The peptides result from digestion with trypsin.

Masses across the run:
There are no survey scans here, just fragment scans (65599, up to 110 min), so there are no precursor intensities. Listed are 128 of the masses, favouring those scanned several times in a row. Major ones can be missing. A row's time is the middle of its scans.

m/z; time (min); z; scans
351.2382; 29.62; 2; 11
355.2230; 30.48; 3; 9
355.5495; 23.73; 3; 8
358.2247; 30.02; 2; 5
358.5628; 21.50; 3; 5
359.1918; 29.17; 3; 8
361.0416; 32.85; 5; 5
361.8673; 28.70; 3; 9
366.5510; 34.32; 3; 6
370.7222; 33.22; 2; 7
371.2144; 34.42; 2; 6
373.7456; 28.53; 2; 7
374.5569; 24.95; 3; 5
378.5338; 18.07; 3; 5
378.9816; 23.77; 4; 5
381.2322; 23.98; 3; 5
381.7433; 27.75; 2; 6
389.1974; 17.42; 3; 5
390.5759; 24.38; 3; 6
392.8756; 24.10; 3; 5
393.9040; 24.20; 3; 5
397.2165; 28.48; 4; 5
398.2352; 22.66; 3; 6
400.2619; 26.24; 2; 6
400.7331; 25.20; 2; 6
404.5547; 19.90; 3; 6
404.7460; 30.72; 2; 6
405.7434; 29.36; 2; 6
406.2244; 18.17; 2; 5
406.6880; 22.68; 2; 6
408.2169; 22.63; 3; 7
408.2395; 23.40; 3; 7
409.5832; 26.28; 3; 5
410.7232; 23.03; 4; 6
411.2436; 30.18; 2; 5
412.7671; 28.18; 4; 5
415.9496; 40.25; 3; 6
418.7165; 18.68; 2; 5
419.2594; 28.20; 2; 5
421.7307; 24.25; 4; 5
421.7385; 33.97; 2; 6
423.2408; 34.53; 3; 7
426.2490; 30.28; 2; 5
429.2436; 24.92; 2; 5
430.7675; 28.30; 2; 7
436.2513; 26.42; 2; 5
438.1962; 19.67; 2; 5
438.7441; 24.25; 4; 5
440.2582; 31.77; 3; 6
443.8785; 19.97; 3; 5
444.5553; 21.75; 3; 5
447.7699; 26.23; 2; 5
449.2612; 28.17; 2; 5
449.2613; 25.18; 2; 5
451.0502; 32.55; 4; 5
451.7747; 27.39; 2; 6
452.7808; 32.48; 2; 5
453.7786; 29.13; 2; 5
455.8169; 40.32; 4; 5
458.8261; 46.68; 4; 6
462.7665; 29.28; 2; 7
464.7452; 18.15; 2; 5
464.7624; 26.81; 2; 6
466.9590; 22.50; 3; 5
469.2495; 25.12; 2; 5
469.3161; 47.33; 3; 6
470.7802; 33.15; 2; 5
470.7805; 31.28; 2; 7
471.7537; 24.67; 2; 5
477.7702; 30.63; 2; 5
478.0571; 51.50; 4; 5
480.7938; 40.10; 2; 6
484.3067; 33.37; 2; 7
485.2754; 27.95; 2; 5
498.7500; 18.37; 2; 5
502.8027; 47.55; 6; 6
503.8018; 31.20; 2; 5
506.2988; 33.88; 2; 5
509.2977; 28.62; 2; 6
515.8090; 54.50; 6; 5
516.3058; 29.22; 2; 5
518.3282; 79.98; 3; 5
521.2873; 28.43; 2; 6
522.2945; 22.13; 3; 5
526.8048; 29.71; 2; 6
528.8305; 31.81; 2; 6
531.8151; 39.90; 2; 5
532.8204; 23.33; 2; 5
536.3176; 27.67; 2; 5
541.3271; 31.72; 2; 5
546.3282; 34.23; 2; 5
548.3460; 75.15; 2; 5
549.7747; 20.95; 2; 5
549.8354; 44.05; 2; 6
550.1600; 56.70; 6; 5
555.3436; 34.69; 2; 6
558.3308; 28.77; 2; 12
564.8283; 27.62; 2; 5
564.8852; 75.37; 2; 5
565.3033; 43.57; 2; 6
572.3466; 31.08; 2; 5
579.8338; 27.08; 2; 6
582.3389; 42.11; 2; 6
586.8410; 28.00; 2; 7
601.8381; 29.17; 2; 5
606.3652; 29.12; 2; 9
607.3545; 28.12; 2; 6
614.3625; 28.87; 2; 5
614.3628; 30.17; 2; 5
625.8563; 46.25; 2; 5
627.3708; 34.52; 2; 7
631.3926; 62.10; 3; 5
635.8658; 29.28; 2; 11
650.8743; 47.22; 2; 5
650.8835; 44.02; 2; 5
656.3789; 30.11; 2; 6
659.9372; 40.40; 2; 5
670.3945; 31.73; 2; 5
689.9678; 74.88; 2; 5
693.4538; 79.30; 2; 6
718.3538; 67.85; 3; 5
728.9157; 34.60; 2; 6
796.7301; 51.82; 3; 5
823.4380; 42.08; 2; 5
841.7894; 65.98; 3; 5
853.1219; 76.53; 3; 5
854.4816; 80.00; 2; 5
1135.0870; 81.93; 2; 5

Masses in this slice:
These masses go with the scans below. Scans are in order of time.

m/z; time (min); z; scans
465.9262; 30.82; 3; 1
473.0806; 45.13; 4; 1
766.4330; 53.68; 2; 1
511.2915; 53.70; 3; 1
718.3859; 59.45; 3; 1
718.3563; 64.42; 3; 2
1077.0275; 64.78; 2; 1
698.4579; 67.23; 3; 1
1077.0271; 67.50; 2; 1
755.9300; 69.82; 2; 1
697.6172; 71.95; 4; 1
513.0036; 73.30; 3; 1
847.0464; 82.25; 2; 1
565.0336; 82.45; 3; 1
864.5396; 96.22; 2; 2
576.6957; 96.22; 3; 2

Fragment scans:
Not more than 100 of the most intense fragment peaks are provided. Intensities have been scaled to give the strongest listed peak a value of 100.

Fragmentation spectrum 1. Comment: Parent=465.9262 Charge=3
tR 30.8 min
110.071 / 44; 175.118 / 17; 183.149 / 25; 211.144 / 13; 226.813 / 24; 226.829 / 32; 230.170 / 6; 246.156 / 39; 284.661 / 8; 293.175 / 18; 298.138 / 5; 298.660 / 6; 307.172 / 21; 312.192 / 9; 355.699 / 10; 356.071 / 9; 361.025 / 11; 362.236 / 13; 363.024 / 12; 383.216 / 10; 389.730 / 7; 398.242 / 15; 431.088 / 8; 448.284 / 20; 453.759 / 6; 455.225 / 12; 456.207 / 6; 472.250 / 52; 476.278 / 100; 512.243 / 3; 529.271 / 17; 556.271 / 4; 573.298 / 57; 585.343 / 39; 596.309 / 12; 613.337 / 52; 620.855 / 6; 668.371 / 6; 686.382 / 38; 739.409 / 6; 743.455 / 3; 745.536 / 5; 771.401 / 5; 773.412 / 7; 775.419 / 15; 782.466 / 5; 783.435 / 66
Putative IDs:
  (+304.21)-GNHPLTPEAR, 0.99
Marked peaks: 476.28 b2, 783.44 y7, 573.30 y5, 472.25 y4, 613.34 b3, 110.07 Imm-H, 585.34 a3, 246.16 y2, 686.38 y6, 183.15 int(PL-CO), 307.17 b3++, 448.28 a2, 175.12 y1, 211.14 int(PL), 362.24 b1, 455.23 y4-NH3, 596.31 b3-NH3, 383.22 y7-H2O++, 355.70 b4++, 312.19 int(PLT), 453.76 b6-H2O++, 298.66 b3-NH3++, 668.37 y6-H2O, 298.14 int(PEA), 556.27 y5-NH3

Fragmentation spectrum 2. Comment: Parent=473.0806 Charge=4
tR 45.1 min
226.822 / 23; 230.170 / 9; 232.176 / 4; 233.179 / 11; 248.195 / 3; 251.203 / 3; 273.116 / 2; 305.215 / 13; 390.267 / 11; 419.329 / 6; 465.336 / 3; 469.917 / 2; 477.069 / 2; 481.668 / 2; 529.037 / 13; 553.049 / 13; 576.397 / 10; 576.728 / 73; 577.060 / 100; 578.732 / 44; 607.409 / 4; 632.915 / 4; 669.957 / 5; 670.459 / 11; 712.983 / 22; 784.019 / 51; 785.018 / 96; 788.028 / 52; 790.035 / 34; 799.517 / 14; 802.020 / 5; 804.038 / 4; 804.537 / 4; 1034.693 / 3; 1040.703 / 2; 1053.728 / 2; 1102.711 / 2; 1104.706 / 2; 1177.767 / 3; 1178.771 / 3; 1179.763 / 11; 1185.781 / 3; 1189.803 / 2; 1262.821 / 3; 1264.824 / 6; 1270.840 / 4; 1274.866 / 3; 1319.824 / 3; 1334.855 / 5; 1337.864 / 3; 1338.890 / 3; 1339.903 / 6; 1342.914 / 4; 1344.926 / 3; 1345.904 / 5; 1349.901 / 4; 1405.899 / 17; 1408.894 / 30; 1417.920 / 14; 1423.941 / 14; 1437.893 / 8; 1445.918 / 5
Putative IDs: unknown

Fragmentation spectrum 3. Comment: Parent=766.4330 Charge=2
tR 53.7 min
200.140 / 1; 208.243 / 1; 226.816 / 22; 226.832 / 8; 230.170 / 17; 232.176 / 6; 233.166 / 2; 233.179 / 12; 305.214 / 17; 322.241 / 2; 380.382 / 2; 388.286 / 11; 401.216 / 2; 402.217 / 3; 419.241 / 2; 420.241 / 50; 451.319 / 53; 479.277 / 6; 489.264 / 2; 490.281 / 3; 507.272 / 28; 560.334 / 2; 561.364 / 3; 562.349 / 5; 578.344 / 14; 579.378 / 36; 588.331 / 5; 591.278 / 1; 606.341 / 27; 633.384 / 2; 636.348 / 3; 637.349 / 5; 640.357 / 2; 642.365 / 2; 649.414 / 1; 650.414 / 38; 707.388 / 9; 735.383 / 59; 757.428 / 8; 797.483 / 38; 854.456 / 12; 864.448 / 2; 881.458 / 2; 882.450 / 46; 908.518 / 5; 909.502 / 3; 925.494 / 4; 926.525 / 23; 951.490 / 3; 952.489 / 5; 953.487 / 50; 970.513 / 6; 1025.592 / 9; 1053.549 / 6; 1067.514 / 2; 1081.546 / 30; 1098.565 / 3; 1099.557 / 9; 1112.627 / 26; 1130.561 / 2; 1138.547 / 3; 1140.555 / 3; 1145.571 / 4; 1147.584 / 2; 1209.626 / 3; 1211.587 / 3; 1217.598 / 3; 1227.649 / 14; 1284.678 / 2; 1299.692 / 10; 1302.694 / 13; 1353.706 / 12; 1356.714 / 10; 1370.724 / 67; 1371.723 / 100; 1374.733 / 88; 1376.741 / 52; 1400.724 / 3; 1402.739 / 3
Putative IDs:
  (+304.21)-DSVEFAQK(+304.21), 0.99
Marked peaks: 735.38 b4, 451.32 y1, 420.24 b1, 953.49 b6, 882.45 b5, 650.41 y3, 797.48 y4, 579.38 y2, 1081.55 b7, 507.27 b2, 606.34 b3, 1112.63 y7, 926.53 y5, 305.21 cleaved tag, 578.34 a3, 854.46 a5, 707.39 a4, 1025.59 y6, 757.43 p-H2O++, 1053.55 a7, 479.28 a2, 908.52 y5-H2O, 562.35 y2-NH3, 588.33 b3-H2O, 925.49 a6, 561.36 y2-H2O, 909.50 y5-NH3, 489.26 b2-H2O, 864.45 b5-H2O, 633.38 y3-NH3

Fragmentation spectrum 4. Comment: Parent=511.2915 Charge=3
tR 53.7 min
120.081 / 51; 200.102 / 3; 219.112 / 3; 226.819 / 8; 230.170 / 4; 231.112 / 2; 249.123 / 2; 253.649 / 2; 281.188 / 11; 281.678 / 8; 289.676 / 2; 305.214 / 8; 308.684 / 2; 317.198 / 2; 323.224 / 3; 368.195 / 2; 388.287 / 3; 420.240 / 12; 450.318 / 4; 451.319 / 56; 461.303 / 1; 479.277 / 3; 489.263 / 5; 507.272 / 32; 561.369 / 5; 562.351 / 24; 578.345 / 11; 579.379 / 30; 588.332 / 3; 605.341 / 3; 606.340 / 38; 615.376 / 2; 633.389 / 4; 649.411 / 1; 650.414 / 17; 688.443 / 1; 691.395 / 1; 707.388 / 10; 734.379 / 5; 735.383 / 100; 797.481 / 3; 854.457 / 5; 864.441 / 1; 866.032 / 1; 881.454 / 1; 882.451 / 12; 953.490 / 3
The same neutral mass as scan 3, in a different charge state and at about the same time. Shared peaks include that scan's b3, b4, b5, b6, y1, y2, y3 and y4.
Putative IDs:
  (+304.21)-DSVEFAQK(+304.21), 0.99
Marked peaks: 735.38 b4, 451.32 y1, 120.08 Imm-F, 606.34 b3, 507.27 b2, 579.38 y2, 562.35 y2-NH3, 650.41 y3, 882.45 b5, 420.24 b1, 578.35 a3, 707.39 a4, 281.68 y2-NH3++, 305.21 cleaved tag, 854.46 a5, 561.37 y2-H2O, 489.26 b2-H2O, 633.39 y3-NH3, 797.48 y4, 953.49 b6, 588.33 b3-H2O, 200.10 int(AQ), 479.28 a2, 219.11 int(FA), 317.20 y3-NH3++, 864.44 b5-H2O

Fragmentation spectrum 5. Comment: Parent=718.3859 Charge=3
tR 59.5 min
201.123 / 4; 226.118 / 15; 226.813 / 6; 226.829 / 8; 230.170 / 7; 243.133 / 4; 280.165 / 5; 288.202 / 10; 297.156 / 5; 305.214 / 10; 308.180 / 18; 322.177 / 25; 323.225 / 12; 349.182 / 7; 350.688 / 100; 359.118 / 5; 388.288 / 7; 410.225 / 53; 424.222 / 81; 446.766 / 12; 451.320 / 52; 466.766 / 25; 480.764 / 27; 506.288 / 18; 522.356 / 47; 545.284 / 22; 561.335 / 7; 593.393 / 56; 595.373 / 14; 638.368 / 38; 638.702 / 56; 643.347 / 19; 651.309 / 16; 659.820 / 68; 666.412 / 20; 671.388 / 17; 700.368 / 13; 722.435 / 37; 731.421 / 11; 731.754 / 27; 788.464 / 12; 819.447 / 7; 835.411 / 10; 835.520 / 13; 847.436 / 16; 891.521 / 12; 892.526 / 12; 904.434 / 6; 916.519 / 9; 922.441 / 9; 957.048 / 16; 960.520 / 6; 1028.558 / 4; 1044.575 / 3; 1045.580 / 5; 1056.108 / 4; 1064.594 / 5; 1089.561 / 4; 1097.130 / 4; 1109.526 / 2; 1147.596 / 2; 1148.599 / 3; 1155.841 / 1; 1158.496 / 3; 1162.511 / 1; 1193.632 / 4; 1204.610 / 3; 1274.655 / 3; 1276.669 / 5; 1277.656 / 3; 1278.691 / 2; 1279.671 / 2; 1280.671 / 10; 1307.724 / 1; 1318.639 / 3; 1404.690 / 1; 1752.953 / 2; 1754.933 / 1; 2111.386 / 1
Putative IDs:
  (+304.21)-NSHGFIENDLEAAK(+304.21), 0.99
Marked peaks: 350.69 b4++, 424.22 b5++, 659.82 b9++, 593.39 y3, 451.32 y1, 522.36 y2, 722.44 y4, 480.76 b6++, 466.77 y6-H2O++, 322.18 b3++, 545.28 b7++, 643.35 b3, 506.29 b2, 651.31 b9-NH3++, 847.44 b5, 700.37 b4, 835.52 y5, 305.21 cleaved tag, 819.45 a5, 960.52 b6, 359.12 int(END), 1064.59 y7, 243.13 int(IE), 1089.56 b7, 1193.63 y8, 1318.64 b9

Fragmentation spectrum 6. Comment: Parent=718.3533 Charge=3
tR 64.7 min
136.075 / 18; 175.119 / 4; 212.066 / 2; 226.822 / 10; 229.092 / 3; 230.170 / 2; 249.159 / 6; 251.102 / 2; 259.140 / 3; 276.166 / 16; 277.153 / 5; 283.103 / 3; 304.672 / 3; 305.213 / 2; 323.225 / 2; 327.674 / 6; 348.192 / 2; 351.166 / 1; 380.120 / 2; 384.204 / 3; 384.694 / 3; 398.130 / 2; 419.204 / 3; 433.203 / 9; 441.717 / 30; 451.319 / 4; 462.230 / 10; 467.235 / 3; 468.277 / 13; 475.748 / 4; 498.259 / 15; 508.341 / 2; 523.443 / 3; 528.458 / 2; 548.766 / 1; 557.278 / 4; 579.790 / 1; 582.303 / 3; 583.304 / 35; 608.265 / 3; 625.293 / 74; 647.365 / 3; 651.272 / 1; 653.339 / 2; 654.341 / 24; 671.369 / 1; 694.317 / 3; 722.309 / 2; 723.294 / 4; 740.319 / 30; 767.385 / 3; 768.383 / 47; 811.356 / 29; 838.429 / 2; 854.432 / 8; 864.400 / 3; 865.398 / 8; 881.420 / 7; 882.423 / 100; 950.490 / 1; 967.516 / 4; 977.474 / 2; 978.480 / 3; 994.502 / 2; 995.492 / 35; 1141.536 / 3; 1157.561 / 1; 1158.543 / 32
Putative IDs:
  (+304.21)-YDANNIYLAAN(+0.98)YGETR, 0.99
Marked peaks: 882.42 b5, 625.29 y5, 768.38 b4, 583.30 b2, 1158.54 y10, 740.32 y6, 811.36 y7, 654.34 b3, 136.08 Imm-Y, 276.17 y2, 468.28 b1, 462.23 y4, 854.43 a5, 865.40 b5-NH3, 249.16 int(IY-CO), 277.15 int(IY), 175.12 y1, 723.29 y6-NH3, 229.09 int(NN), 608.27 y5-NH3, 259.14 y2-NH3, 1141.54 b7-NH3, 978.48 b6-NH3, 305.21 cleaved tag, 722.31 y6-H2O, 348.19 int(YLA), 977.47 y9-H2O

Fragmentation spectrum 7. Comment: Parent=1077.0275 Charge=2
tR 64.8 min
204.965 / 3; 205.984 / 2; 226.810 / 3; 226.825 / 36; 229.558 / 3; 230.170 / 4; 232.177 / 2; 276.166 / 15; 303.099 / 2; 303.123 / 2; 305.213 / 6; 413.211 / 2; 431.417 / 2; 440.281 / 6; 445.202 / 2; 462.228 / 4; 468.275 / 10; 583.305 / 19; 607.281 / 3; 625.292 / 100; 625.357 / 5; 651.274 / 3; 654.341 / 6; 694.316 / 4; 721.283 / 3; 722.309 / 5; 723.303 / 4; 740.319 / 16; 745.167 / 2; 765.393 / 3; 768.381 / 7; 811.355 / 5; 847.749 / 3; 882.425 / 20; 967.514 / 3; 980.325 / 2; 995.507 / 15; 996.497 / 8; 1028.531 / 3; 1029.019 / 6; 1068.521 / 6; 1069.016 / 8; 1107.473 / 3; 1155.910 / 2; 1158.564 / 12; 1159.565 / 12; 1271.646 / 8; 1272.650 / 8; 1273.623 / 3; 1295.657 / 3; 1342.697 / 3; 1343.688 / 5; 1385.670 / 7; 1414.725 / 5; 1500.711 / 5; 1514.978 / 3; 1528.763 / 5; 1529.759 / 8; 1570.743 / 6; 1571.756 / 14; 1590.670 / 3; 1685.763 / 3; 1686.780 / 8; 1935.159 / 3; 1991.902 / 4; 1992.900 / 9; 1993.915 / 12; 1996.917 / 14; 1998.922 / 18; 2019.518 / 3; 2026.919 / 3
Same neutral mass as scan 6, in a different charge state and at about the same time. The peaks in common include that scan's b3, b4, b5, y2, y4, y5, y6 and y7.
Putative IDs:
  (+304.21)-YDANNIYLAAN(+0.98)YGETR, 0.99
Marked peaks: 625.29 y5, 882.43 b5, 583.31 b2, 740.32 y6, 276.17 y2, 995.51 b6, 1159.57 b7 iso1, 1158.56 b7, 468.28 b1, 1272.65 b8 iso1, 1069.02 p-NH3++ iso1, 1271.65 b8, 1529.76 b11 iso1, 768.38 b4, 1385.67 y12, 305.21 cleaved tag, 654.34 b3, 440.28 a1, 1068.52 p-NH3++, 1570.74 y14, 722.31 y6-H2O, 1528.76 b11, 811.36 y7, 723.30 y6-NH3, 462.23 y4, 1685.76 y15, 1342.70 b9, 967.51 a6, 607.28 y5-H2O, 445.20 y4-NH3, 413.21 int(ANNI)

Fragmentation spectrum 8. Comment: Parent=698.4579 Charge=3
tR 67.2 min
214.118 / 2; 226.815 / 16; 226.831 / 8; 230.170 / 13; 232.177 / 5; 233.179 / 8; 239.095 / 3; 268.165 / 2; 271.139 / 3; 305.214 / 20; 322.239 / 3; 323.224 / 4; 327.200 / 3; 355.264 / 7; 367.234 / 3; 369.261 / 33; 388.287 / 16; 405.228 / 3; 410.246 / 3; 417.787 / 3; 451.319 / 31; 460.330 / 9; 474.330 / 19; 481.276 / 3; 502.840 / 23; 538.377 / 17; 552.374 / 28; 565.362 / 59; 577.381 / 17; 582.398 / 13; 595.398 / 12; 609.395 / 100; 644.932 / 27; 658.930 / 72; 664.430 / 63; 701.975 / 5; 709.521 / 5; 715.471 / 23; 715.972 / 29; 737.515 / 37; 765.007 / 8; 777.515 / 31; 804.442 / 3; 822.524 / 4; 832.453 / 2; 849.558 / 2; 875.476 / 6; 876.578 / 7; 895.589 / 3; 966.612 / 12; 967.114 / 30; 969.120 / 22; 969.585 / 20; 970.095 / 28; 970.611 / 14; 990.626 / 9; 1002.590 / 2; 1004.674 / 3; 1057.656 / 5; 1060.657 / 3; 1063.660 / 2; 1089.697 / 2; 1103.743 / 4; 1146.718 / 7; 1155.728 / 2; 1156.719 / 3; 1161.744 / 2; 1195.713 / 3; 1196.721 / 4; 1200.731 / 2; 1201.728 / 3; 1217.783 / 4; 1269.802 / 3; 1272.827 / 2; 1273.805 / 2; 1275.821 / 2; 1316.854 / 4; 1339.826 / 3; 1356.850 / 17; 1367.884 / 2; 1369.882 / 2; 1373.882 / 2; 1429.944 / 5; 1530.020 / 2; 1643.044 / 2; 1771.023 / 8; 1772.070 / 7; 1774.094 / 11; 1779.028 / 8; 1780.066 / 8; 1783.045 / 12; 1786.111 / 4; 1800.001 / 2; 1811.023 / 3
Putative IDs:
  (+304.21)-K(+304.21)PIGVNVIVNK(+304.21), 0.99
Marked peaks: 609.40 b6++, 658.93 b7++, 664.43 y3, 565.36 y2, 737.52 b1, 369.26 b1++, 777.52 y4, 451.32 y1, 715.97 b8++ iso1, 552.37 b5++, 502.84 b4++, 715.47 b8++, 305.21 cleaved tag, 474.33 b3++, 1356.85 y10, 990.63 y6, 765.01 b9++, 876.58 y5, 1146.72 y8, 709.52 a1, 1429.94 b8, 1103.74 b5, 1217.78 b6, 1316.85 b7, 1339.83 y10-NH3, 481.28 int(PIGVN), 367.23 int(PIGV), 1004.67 b4, 327.20 int(NVI), 417.79 b2++, 271.14 int(GVN), 214.12 int(VN), 1089.70 y7, 268.17 int(PIG), 1643.04 b10

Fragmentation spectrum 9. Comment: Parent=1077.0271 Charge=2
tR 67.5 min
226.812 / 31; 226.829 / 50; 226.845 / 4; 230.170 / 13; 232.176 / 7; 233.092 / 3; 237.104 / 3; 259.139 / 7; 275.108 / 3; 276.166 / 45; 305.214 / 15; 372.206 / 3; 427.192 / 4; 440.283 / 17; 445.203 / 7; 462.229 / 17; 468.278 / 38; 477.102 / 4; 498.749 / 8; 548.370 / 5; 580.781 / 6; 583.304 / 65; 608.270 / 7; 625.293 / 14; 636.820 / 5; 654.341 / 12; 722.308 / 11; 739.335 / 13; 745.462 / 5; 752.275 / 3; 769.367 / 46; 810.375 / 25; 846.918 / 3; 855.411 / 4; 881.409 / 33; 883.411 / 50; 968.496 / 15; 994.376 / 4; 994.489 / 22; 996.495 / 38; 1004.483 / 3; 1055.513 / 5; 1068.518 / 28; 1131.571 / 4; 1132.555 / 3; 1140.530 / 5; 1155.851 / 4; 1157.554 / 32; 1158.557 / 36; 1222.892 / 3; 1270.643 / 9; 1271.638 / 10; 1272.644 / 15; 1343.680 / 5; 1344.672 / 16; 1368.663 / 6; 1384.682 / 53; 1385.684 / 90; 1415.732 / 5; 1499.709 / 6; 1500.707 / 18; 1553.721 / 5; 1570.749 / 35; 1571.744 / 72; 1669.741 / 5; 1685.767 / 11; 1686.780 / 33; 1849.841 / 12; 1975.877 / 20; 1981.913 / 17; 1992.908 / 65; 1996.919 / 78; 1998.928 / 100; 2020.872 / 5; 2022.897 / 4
Same precursor as scan 7, but 3 min later. A modification may sit on another residue here, which would move the fragments between the two sites. Shared peaks include scan 7's b1, b2, b3, y2, y4, y5, y14 and y15.
Putative IDs:
  (+304.21)-YDAN(+0.98)NIYLAANYGETR, 0.99
Marked peaks: 583.30 b2, 1384.68 y12, 883.41 b5, 769.37 b4, 276.17 y2, 468.28 b1, 996.50 b6, 1158.56 y10 iso1, 1570.75 y14, 881.41 y8, 1157.55 y10, 1068.52 p-NH3++, 810.38 y7, 994.49 y9, 462.23 y4, 440.28 a1, 968.50 a6, 1272.64 b8, 305.21 cleaved tag, 625.29 y5, 739.34 y6, 654.34 b3, 722.31 y6-NH3, 1685.77 y15, 1271.64 y11 iso1, 1270.64 y11, 259.14 y2-NH3, 445.20 y4-NH3, 608.27 y5-NH3, 1499.71 y13, 1553.72 y14-NH3, 1343.68 b9, 1140.53 y10-NH3, 855.41 a5

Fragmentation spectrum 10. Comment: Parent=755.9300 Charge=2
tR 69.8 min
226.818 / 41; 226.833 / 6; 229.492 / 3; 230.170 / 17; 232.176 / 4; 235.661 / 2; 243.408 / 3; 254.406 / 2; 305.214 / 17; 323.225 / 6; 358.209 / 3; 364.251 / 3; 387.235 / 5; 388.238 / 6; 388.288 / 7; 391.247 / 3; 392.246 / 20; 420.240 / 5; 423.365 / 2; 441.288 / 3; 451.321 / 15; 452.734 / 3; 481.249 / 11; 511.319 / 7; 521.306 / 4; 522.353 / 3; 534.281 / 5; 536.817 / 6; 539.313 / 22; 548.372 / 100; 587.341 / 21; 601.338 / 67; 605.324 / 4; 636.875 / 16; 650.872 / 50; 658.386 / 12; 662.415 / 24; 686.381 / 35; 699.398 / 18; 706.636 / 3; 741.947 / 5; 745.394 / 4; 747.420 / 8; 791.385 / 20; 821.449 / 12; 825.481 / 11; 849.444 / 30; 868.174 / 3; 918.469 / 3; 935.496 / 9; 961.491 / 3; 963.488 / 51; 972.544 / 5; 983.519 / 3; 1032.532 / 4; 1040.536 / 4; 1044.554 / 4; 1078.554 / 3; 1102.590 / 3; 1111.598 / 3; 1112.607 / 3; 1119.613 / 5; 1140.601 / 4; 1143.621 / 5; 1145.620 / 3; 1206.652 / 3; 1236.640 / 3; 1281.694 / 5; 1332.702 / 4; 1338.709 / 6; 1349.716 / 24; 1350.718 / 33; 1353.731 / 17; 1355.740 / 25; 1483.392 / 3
Putative IDs:
  (+304.21)-SFFYNPK(+304.21), 0.99
Marked peaks: 548.37 y2, 963.49 b5, 686.38 b3, 849.44 b4, 662.42 y3, 539.31 b2, 392.25 b1, 305.21 cleaved tag, 451.32 y1, 821.45 a4, 658.39 a3, 825.48 y4, 935.50 a5, 747.42 p-NH3++, 511.32 a2, 972.54 y5, 1119.61 y6, 521.31 b2-H2O, 364.25 a1, 1102.59 y6-NH3

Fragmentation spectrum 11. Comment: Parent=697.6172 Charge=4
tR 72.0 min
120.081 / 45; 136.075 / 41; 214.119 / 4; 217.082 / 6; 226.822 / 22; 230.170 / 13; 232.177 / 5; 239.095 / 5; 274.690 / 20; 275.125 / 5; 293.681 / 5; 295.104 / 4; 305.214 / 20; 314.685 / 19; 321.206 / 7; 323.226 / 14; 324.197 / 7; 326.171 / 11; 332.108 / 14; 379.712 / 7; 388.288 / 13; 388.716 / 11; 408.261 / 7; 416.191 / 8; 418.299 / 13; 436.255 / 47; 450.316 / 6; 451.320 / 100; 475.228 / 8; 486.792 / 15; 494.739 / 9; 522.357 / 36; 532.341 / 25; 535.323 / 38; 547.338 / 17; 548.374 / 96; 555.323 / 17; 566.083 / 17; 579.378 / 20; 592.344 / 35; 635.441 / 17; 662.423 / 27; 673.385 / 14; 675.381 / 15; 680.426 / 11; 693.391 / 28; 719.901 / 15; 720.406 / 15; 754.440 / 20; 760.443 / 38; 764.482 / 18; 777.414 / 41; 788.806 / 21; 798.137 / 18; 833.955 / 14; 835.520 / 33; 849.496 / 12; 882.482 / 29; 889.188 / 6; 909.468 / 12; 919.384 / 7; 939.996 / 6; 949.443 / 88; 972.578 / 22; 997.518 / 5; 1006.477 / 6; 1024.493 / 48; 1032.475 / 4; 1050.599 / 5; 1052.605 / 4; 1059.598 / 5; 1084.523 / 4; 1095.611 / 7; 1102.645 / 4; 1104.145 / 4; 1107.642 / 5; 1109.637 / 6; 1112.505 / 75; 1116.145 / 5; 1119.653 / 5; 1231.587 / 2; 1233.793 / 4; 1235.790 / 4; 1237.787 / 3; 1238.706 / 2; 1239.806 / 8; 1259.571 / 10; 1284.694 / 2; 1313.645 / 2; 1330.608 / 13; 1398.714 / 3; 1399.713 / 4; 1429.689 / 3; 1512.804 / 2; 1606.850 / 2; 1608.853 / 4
Putative IDs:
  (+304.21)-MVGTTDDPIDSLEHHAEIAK(+304.21), 0.99
Marked peaks: 451.32 y1, 1024.49 b7, 436.26 b1, 777.41 y11++, 535.32 b2, 522.36 y2, 592.34 b3, 835.52 y5, 882.48 y13++, 693.39 b4, 972.58 y6, 305.21 cleaved tag, 764.48 y4, 555.32 y7++, 635.44 y3, 486.79 y6++, 720.41 y10++ iso1, 675.38 b4-H2O, 719.90 y10++, 332.11 int(TDD), 833.96 y12++, 909.47 b6, 326.17 int(DPI), 408.26 a1, 940.00 y14++, 1109.64 y7, 1006.48 b7-H2O, 997.52 y15++

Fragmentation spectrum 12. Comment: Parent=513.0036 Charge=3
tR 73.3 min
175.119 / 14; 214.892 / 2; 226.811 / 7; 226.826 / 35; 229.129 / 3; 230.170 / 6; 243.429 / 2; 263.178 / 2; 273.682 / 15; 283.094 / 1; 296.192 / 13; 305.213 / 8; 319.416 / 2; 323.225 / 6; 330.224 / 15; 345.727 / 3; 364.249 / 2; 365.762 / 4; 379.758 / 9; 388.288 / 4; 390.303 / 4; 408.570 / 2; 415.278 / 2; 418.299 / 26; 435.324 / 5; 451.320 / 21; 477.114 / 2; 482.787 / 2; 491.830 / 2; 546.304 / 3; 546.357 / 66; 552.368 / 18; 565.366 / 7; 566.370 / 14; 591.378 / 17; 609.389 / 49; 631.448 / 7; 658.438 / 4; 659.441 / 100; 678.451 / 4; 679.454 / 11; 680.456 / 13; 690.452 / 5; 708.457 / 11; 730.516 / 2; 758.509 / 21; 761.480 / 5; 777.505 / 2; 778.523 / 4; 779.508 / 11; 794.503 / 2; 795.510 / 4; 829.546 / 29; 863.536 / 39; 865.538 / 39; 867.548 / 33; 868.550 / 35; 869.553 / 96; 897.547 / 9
Putative IDs:
  (+304.21)-LQLVAVGTK(+304.21), 0.99
Marked peaks: 659.44 b3, 546.36 b2, 609.39 y3, 829.55 b5, 418.30 b1, 451.32 y1, 758.51 b4, 552.37 y2, 591.38 y3-H2O, 296.19 y3-H2O++, 708.46 y4, 305.21 cleaved tag, 631.45 a3, 761.48 y5-H2O, 690.45 y4-H2O, 390.30 a1, 345.73 y4-H2O++, 730.52 a4

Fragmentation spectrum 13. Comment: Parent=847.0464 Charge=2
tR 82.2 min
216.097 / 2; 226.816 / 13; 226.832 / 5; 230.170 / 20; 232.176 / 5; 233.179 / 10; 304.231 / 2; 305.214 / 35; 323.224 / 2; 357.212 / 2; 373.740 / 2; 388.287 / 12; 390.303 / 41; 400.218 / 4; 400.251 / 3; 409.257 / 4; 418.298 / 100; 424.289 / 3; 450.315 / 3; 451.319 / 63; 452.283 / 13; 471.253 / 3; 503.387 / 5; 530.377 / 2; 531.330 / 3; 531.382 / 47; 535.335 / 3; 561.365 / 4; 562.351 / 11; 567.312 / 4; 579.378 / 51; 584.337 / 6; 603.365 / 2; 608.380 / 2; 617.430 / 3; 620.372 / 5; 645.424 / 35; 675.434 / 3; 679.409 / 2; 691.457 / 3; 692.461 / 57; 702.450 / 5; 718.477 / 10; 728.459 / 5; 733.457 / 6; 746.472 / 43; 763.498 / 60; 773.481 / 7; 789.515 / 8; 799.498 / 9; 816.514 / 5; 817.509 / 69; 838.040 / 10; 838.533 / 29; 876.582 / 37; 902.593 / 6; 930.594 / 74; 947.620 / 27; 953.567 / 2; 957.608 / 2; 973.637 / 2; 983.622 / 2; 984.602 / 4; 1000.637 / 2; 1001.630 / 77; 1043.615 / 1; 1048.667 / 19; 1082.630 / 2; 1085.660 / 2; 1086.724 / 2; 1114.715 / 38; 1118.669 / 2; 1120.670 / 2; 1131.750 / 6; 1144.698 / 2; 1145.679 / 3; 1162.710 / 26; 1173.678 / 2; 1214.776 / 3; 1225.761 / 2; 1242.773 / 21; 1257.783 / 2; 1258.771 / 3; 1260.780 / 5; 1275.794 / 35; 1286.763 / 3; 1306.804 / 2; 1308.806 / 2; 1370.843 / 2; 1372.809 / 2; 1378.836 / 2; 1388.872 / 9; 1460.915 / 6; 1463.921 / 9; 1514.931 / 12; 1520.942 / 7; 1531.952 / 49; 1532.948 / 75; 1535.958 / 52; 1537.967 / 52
Putative IDs:
  (+304.21)-ILNTALALQK(+304.21), 0.99
Marked peaks: 418.30 b1, 1001.63 b7, 930.59 b6, 817.51 b5, 451.32 y1, 763.50 y4, 692.46 y3, 579.38 y2, 531.38 b2, 746.47 b4, 390.30 a1, 1114.72 b8, 876.58 y5, 645.42 b3, 1275.79 y9, 305.21 cleaved tag, 838.53 p-NH3++, 947.62 y6, 1162.71 y8, 1242.77 b9, 1048.67 y7, 562.35 y2-NH3, 838.04 p-H2O++, 718.48 a4, 799.50 b5-H2O, 789.52 a5, 902.59 a6, 728.46 b4-H2O, 503.39 a2, 561.37 y2-H2O, 400.22 int(LNTA), 984.60 b7-NH3, 1145.68 y8-NH3, 617.43 a3, 1214.78 a9, 1258.77 y9-NH3, 675.43 y3-NH3, 973.64 a7, 983.62 b7-H2O, 1144.70 y8-H2O, 1257.78 y9-H2O, 1086.72 a8, 216.10 int(NT), 357.21 int(TALA)

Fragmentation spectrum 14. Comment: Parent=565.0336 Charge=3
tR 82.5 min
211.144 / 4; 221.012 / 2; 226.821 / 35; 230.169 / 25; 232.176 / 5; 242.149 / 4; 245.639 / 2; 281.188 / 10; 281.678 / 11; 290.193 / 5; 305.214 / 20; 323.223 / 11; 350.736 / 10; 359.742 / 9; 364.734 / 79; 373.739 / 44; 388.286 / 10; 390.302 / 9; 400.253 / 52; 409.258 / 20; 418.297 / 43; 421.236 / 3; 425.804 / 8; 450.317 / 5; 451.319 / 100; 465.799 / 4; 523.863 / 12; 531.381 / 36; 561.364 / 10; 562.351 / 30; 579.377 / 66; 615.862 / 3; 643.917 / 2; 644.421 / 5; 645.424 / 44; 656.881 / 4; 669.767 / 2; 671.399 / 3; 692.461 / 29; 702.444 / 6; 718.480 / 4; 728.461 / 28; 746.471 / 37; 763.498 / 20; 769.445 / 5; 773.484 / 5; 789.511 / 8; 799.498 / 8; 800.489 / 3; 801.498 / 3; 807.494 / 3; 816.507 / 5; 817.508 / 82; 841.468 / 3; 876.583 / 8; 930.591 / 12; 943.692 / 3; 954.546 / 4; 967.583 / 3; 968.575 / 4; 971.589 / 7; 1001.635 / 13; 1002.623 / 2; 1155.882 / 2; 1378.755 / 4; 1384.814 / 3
Same neutral mass as scan 13, at another charge and at about the same time. Recurring here: scan 13's b5, b6, b7, y1, y2, y3, y4 and y5.
Putative IDs:
  (+304.21)-ILNTALALQK(+304.21), 0.99
Marked peaks: 451.32 y1, 817.51 b5, 579.38 y2, 645.42 b3, 373.74 y4-NH3++, 418.30 b1, 746.47 b4, 531.38 b2, 562.35 y2-NH3, 692.46 y3, 728.46 b4-H2O, 305.21 cleaved tag, 763.50 y4, 1001.64 b7, 930.59 b6, 281.68 y2-NH3++, 561.36 y2-H2O, 390.30 a1, 789.51 a5, 799.50 b5-H2O, 876.58 y5, 290.19 y2++, 718.48 a4, 242.15 int(LQ), 465.80 y6-NH3++, 800.49 b5-NH3

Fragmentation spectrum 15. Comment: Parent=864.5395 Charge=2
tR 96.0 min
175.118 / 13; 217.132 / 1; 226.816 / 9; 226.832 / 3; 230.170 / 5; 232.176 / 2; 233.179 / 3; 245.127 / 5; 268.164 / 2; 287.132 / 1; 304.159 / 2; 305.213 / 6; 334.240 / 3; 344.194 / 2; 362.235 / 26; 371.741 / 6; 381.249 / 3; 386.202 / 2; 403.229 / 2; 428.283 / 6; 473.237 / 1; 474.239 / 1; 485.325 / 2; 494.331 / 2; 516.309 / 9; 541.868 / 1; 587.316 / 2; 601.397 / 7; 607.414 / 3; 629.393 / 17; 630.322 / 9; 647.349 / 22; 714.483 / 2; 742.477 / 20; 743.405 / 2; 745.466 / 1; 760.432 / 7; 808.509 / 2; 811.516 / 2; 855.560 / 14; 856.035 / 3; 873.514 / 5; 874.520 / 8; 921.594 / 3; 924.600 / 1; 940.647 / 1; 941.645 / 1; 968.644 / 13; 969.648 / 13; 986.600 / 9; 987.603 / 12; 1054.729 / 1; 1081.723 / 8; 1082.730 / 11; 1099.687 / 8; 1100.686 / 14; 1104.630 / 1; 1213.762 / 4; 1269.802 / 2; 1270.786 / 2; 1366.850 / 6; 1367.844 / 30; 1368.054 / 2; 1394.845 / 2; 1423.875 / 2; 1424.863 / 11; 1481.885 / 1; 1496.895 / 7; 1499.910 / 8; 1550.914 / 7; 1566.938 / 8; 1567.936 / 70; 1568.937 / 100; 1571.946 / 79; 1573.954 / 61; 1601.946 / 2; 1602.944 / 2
Putative IDs:
  (+304.21)-GPGLILLIPFVER, 0.99
Marked peaks: 362.24 b1, 647.35 y5, 742.48 b5, 629.39 b4, 855.56 b6, 969.65 b7 iso1, 968.64 b7, 175.12 y1, 986.60 y8, 630.32 y5-NH3, 516.31 b3, 1081.72 b8, 1099.69 y9, 760.43 y6, 601.40 a4, 305.21 cleaved tag, 1366.85 y12, 873.51 y7, 334.24 a1, 381.25 int(PGLI), 607.41 int(PGLILL), 714.48 a5, 403.23 y3, 494.33 int(PGLIL), 268.16 int(PGL), 344.19 int(PFV), 304.16 y2, 386.20 y3-NH3, 743.41 y6-NH3, 941.65 a7 iso1, 473.24 int(PFVE), 940.65 a7, 287.13 y2-NH3

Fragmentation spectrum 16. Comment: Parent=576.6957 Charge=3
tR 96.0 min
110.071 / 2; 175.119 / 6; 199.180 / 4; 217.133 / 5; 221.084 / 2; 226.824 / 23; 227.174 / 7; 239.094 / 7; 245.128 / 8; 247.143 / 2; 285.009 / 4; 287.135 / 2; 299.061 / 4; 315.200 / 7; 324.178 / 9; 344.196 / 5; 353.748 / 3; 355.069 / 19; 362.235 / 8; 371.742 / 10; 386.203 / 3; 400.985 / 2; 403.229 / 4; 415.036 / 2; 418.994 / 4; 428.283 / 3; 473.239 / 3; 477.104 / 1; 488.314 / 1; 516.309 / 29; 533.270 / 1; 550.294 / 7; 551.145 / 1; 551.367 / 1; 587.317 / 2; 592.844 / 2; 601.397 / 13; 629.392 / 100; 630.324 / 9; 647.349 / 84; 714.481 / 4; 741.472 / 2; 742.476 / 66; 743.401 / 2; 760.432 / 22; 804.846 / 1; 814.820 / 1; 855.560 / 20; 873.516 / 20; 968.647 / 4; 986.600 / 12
Same neutral mass as scan 15, in a different charge state and at about the same time. The peaks in common include scan 15's b6, b7, y1, y3, y5, y6, y7 and y8.
Putative IDs:
  (+304.21)-GPGLILLIPFVER, 0.99
Marked peaks: 629.39 b4, 647.35 y5, 742.48 b5, 516.31 b3, 760.43 y6, 873.52 y7, 855.56 b6, 601.40 a4, 986.60 y8, 630.32 y5-NH3, 324.18 y5++, 245.13 int(PF), 362.24 b1, 227.17 int(LI), 550.29 y4, 175.12 y1, 344.20 int(PFV), 217.13 int(PF-CO), 199.18 int(LI-CO), 714.48 a5, 968.65 b7, 403.23 y3, 386.20 y3-NH3, 473.24 int(PFVE), 743.40 y6-NH3, 287.14 y2-NH3, 247.14 int(FV), 533.27 y4-NH3, 488.31 a3

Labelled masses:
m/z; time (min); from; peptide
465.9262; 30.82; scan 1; (+304.21)-GNHPLTPEAR
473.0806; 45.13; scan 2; unlabelled
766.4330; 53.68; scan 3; (+304.21)-DSVEFAQK(+304.21)
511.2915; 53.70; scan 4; (+304.21)-DSVEFAQK(+304.21)
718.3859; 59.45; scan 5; (+304.21)-NSHGFIENDLEAAK(+304.21)
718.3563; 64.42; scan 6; (+304.21)-YDANNIYLAAN(+0.98)YGETR
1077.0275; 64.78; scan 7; (+304.21)-YDANNIYLAAN(+0.98)YGETR
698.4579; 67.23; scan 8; (+304.21)-K(+304.21)PIGVNVIVNK(+304.21)
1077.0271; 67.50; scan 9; (+304.21)-YDAN(+0.98)NIYLAANYGETR
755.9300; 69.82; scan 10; (+304.21)-SFFYNPK(+304.21)
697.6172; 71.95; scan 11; (+304.21)-MVGTTDDPIDSLEHHAEIAK(+304.21)
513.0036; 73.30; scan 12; (+304.21)-LQLVAVGTK(+304.21)
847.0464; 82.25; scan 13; (+304.21)-ILNTALALQK(+304.21)
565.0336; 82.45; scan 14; (+304.21)-ILNTALALQK(+304.21)
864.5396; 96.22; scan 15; (+304.21)-GPGLILLIPFVER
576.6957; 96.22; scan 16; (+304.21)-GPGLILLIPFVER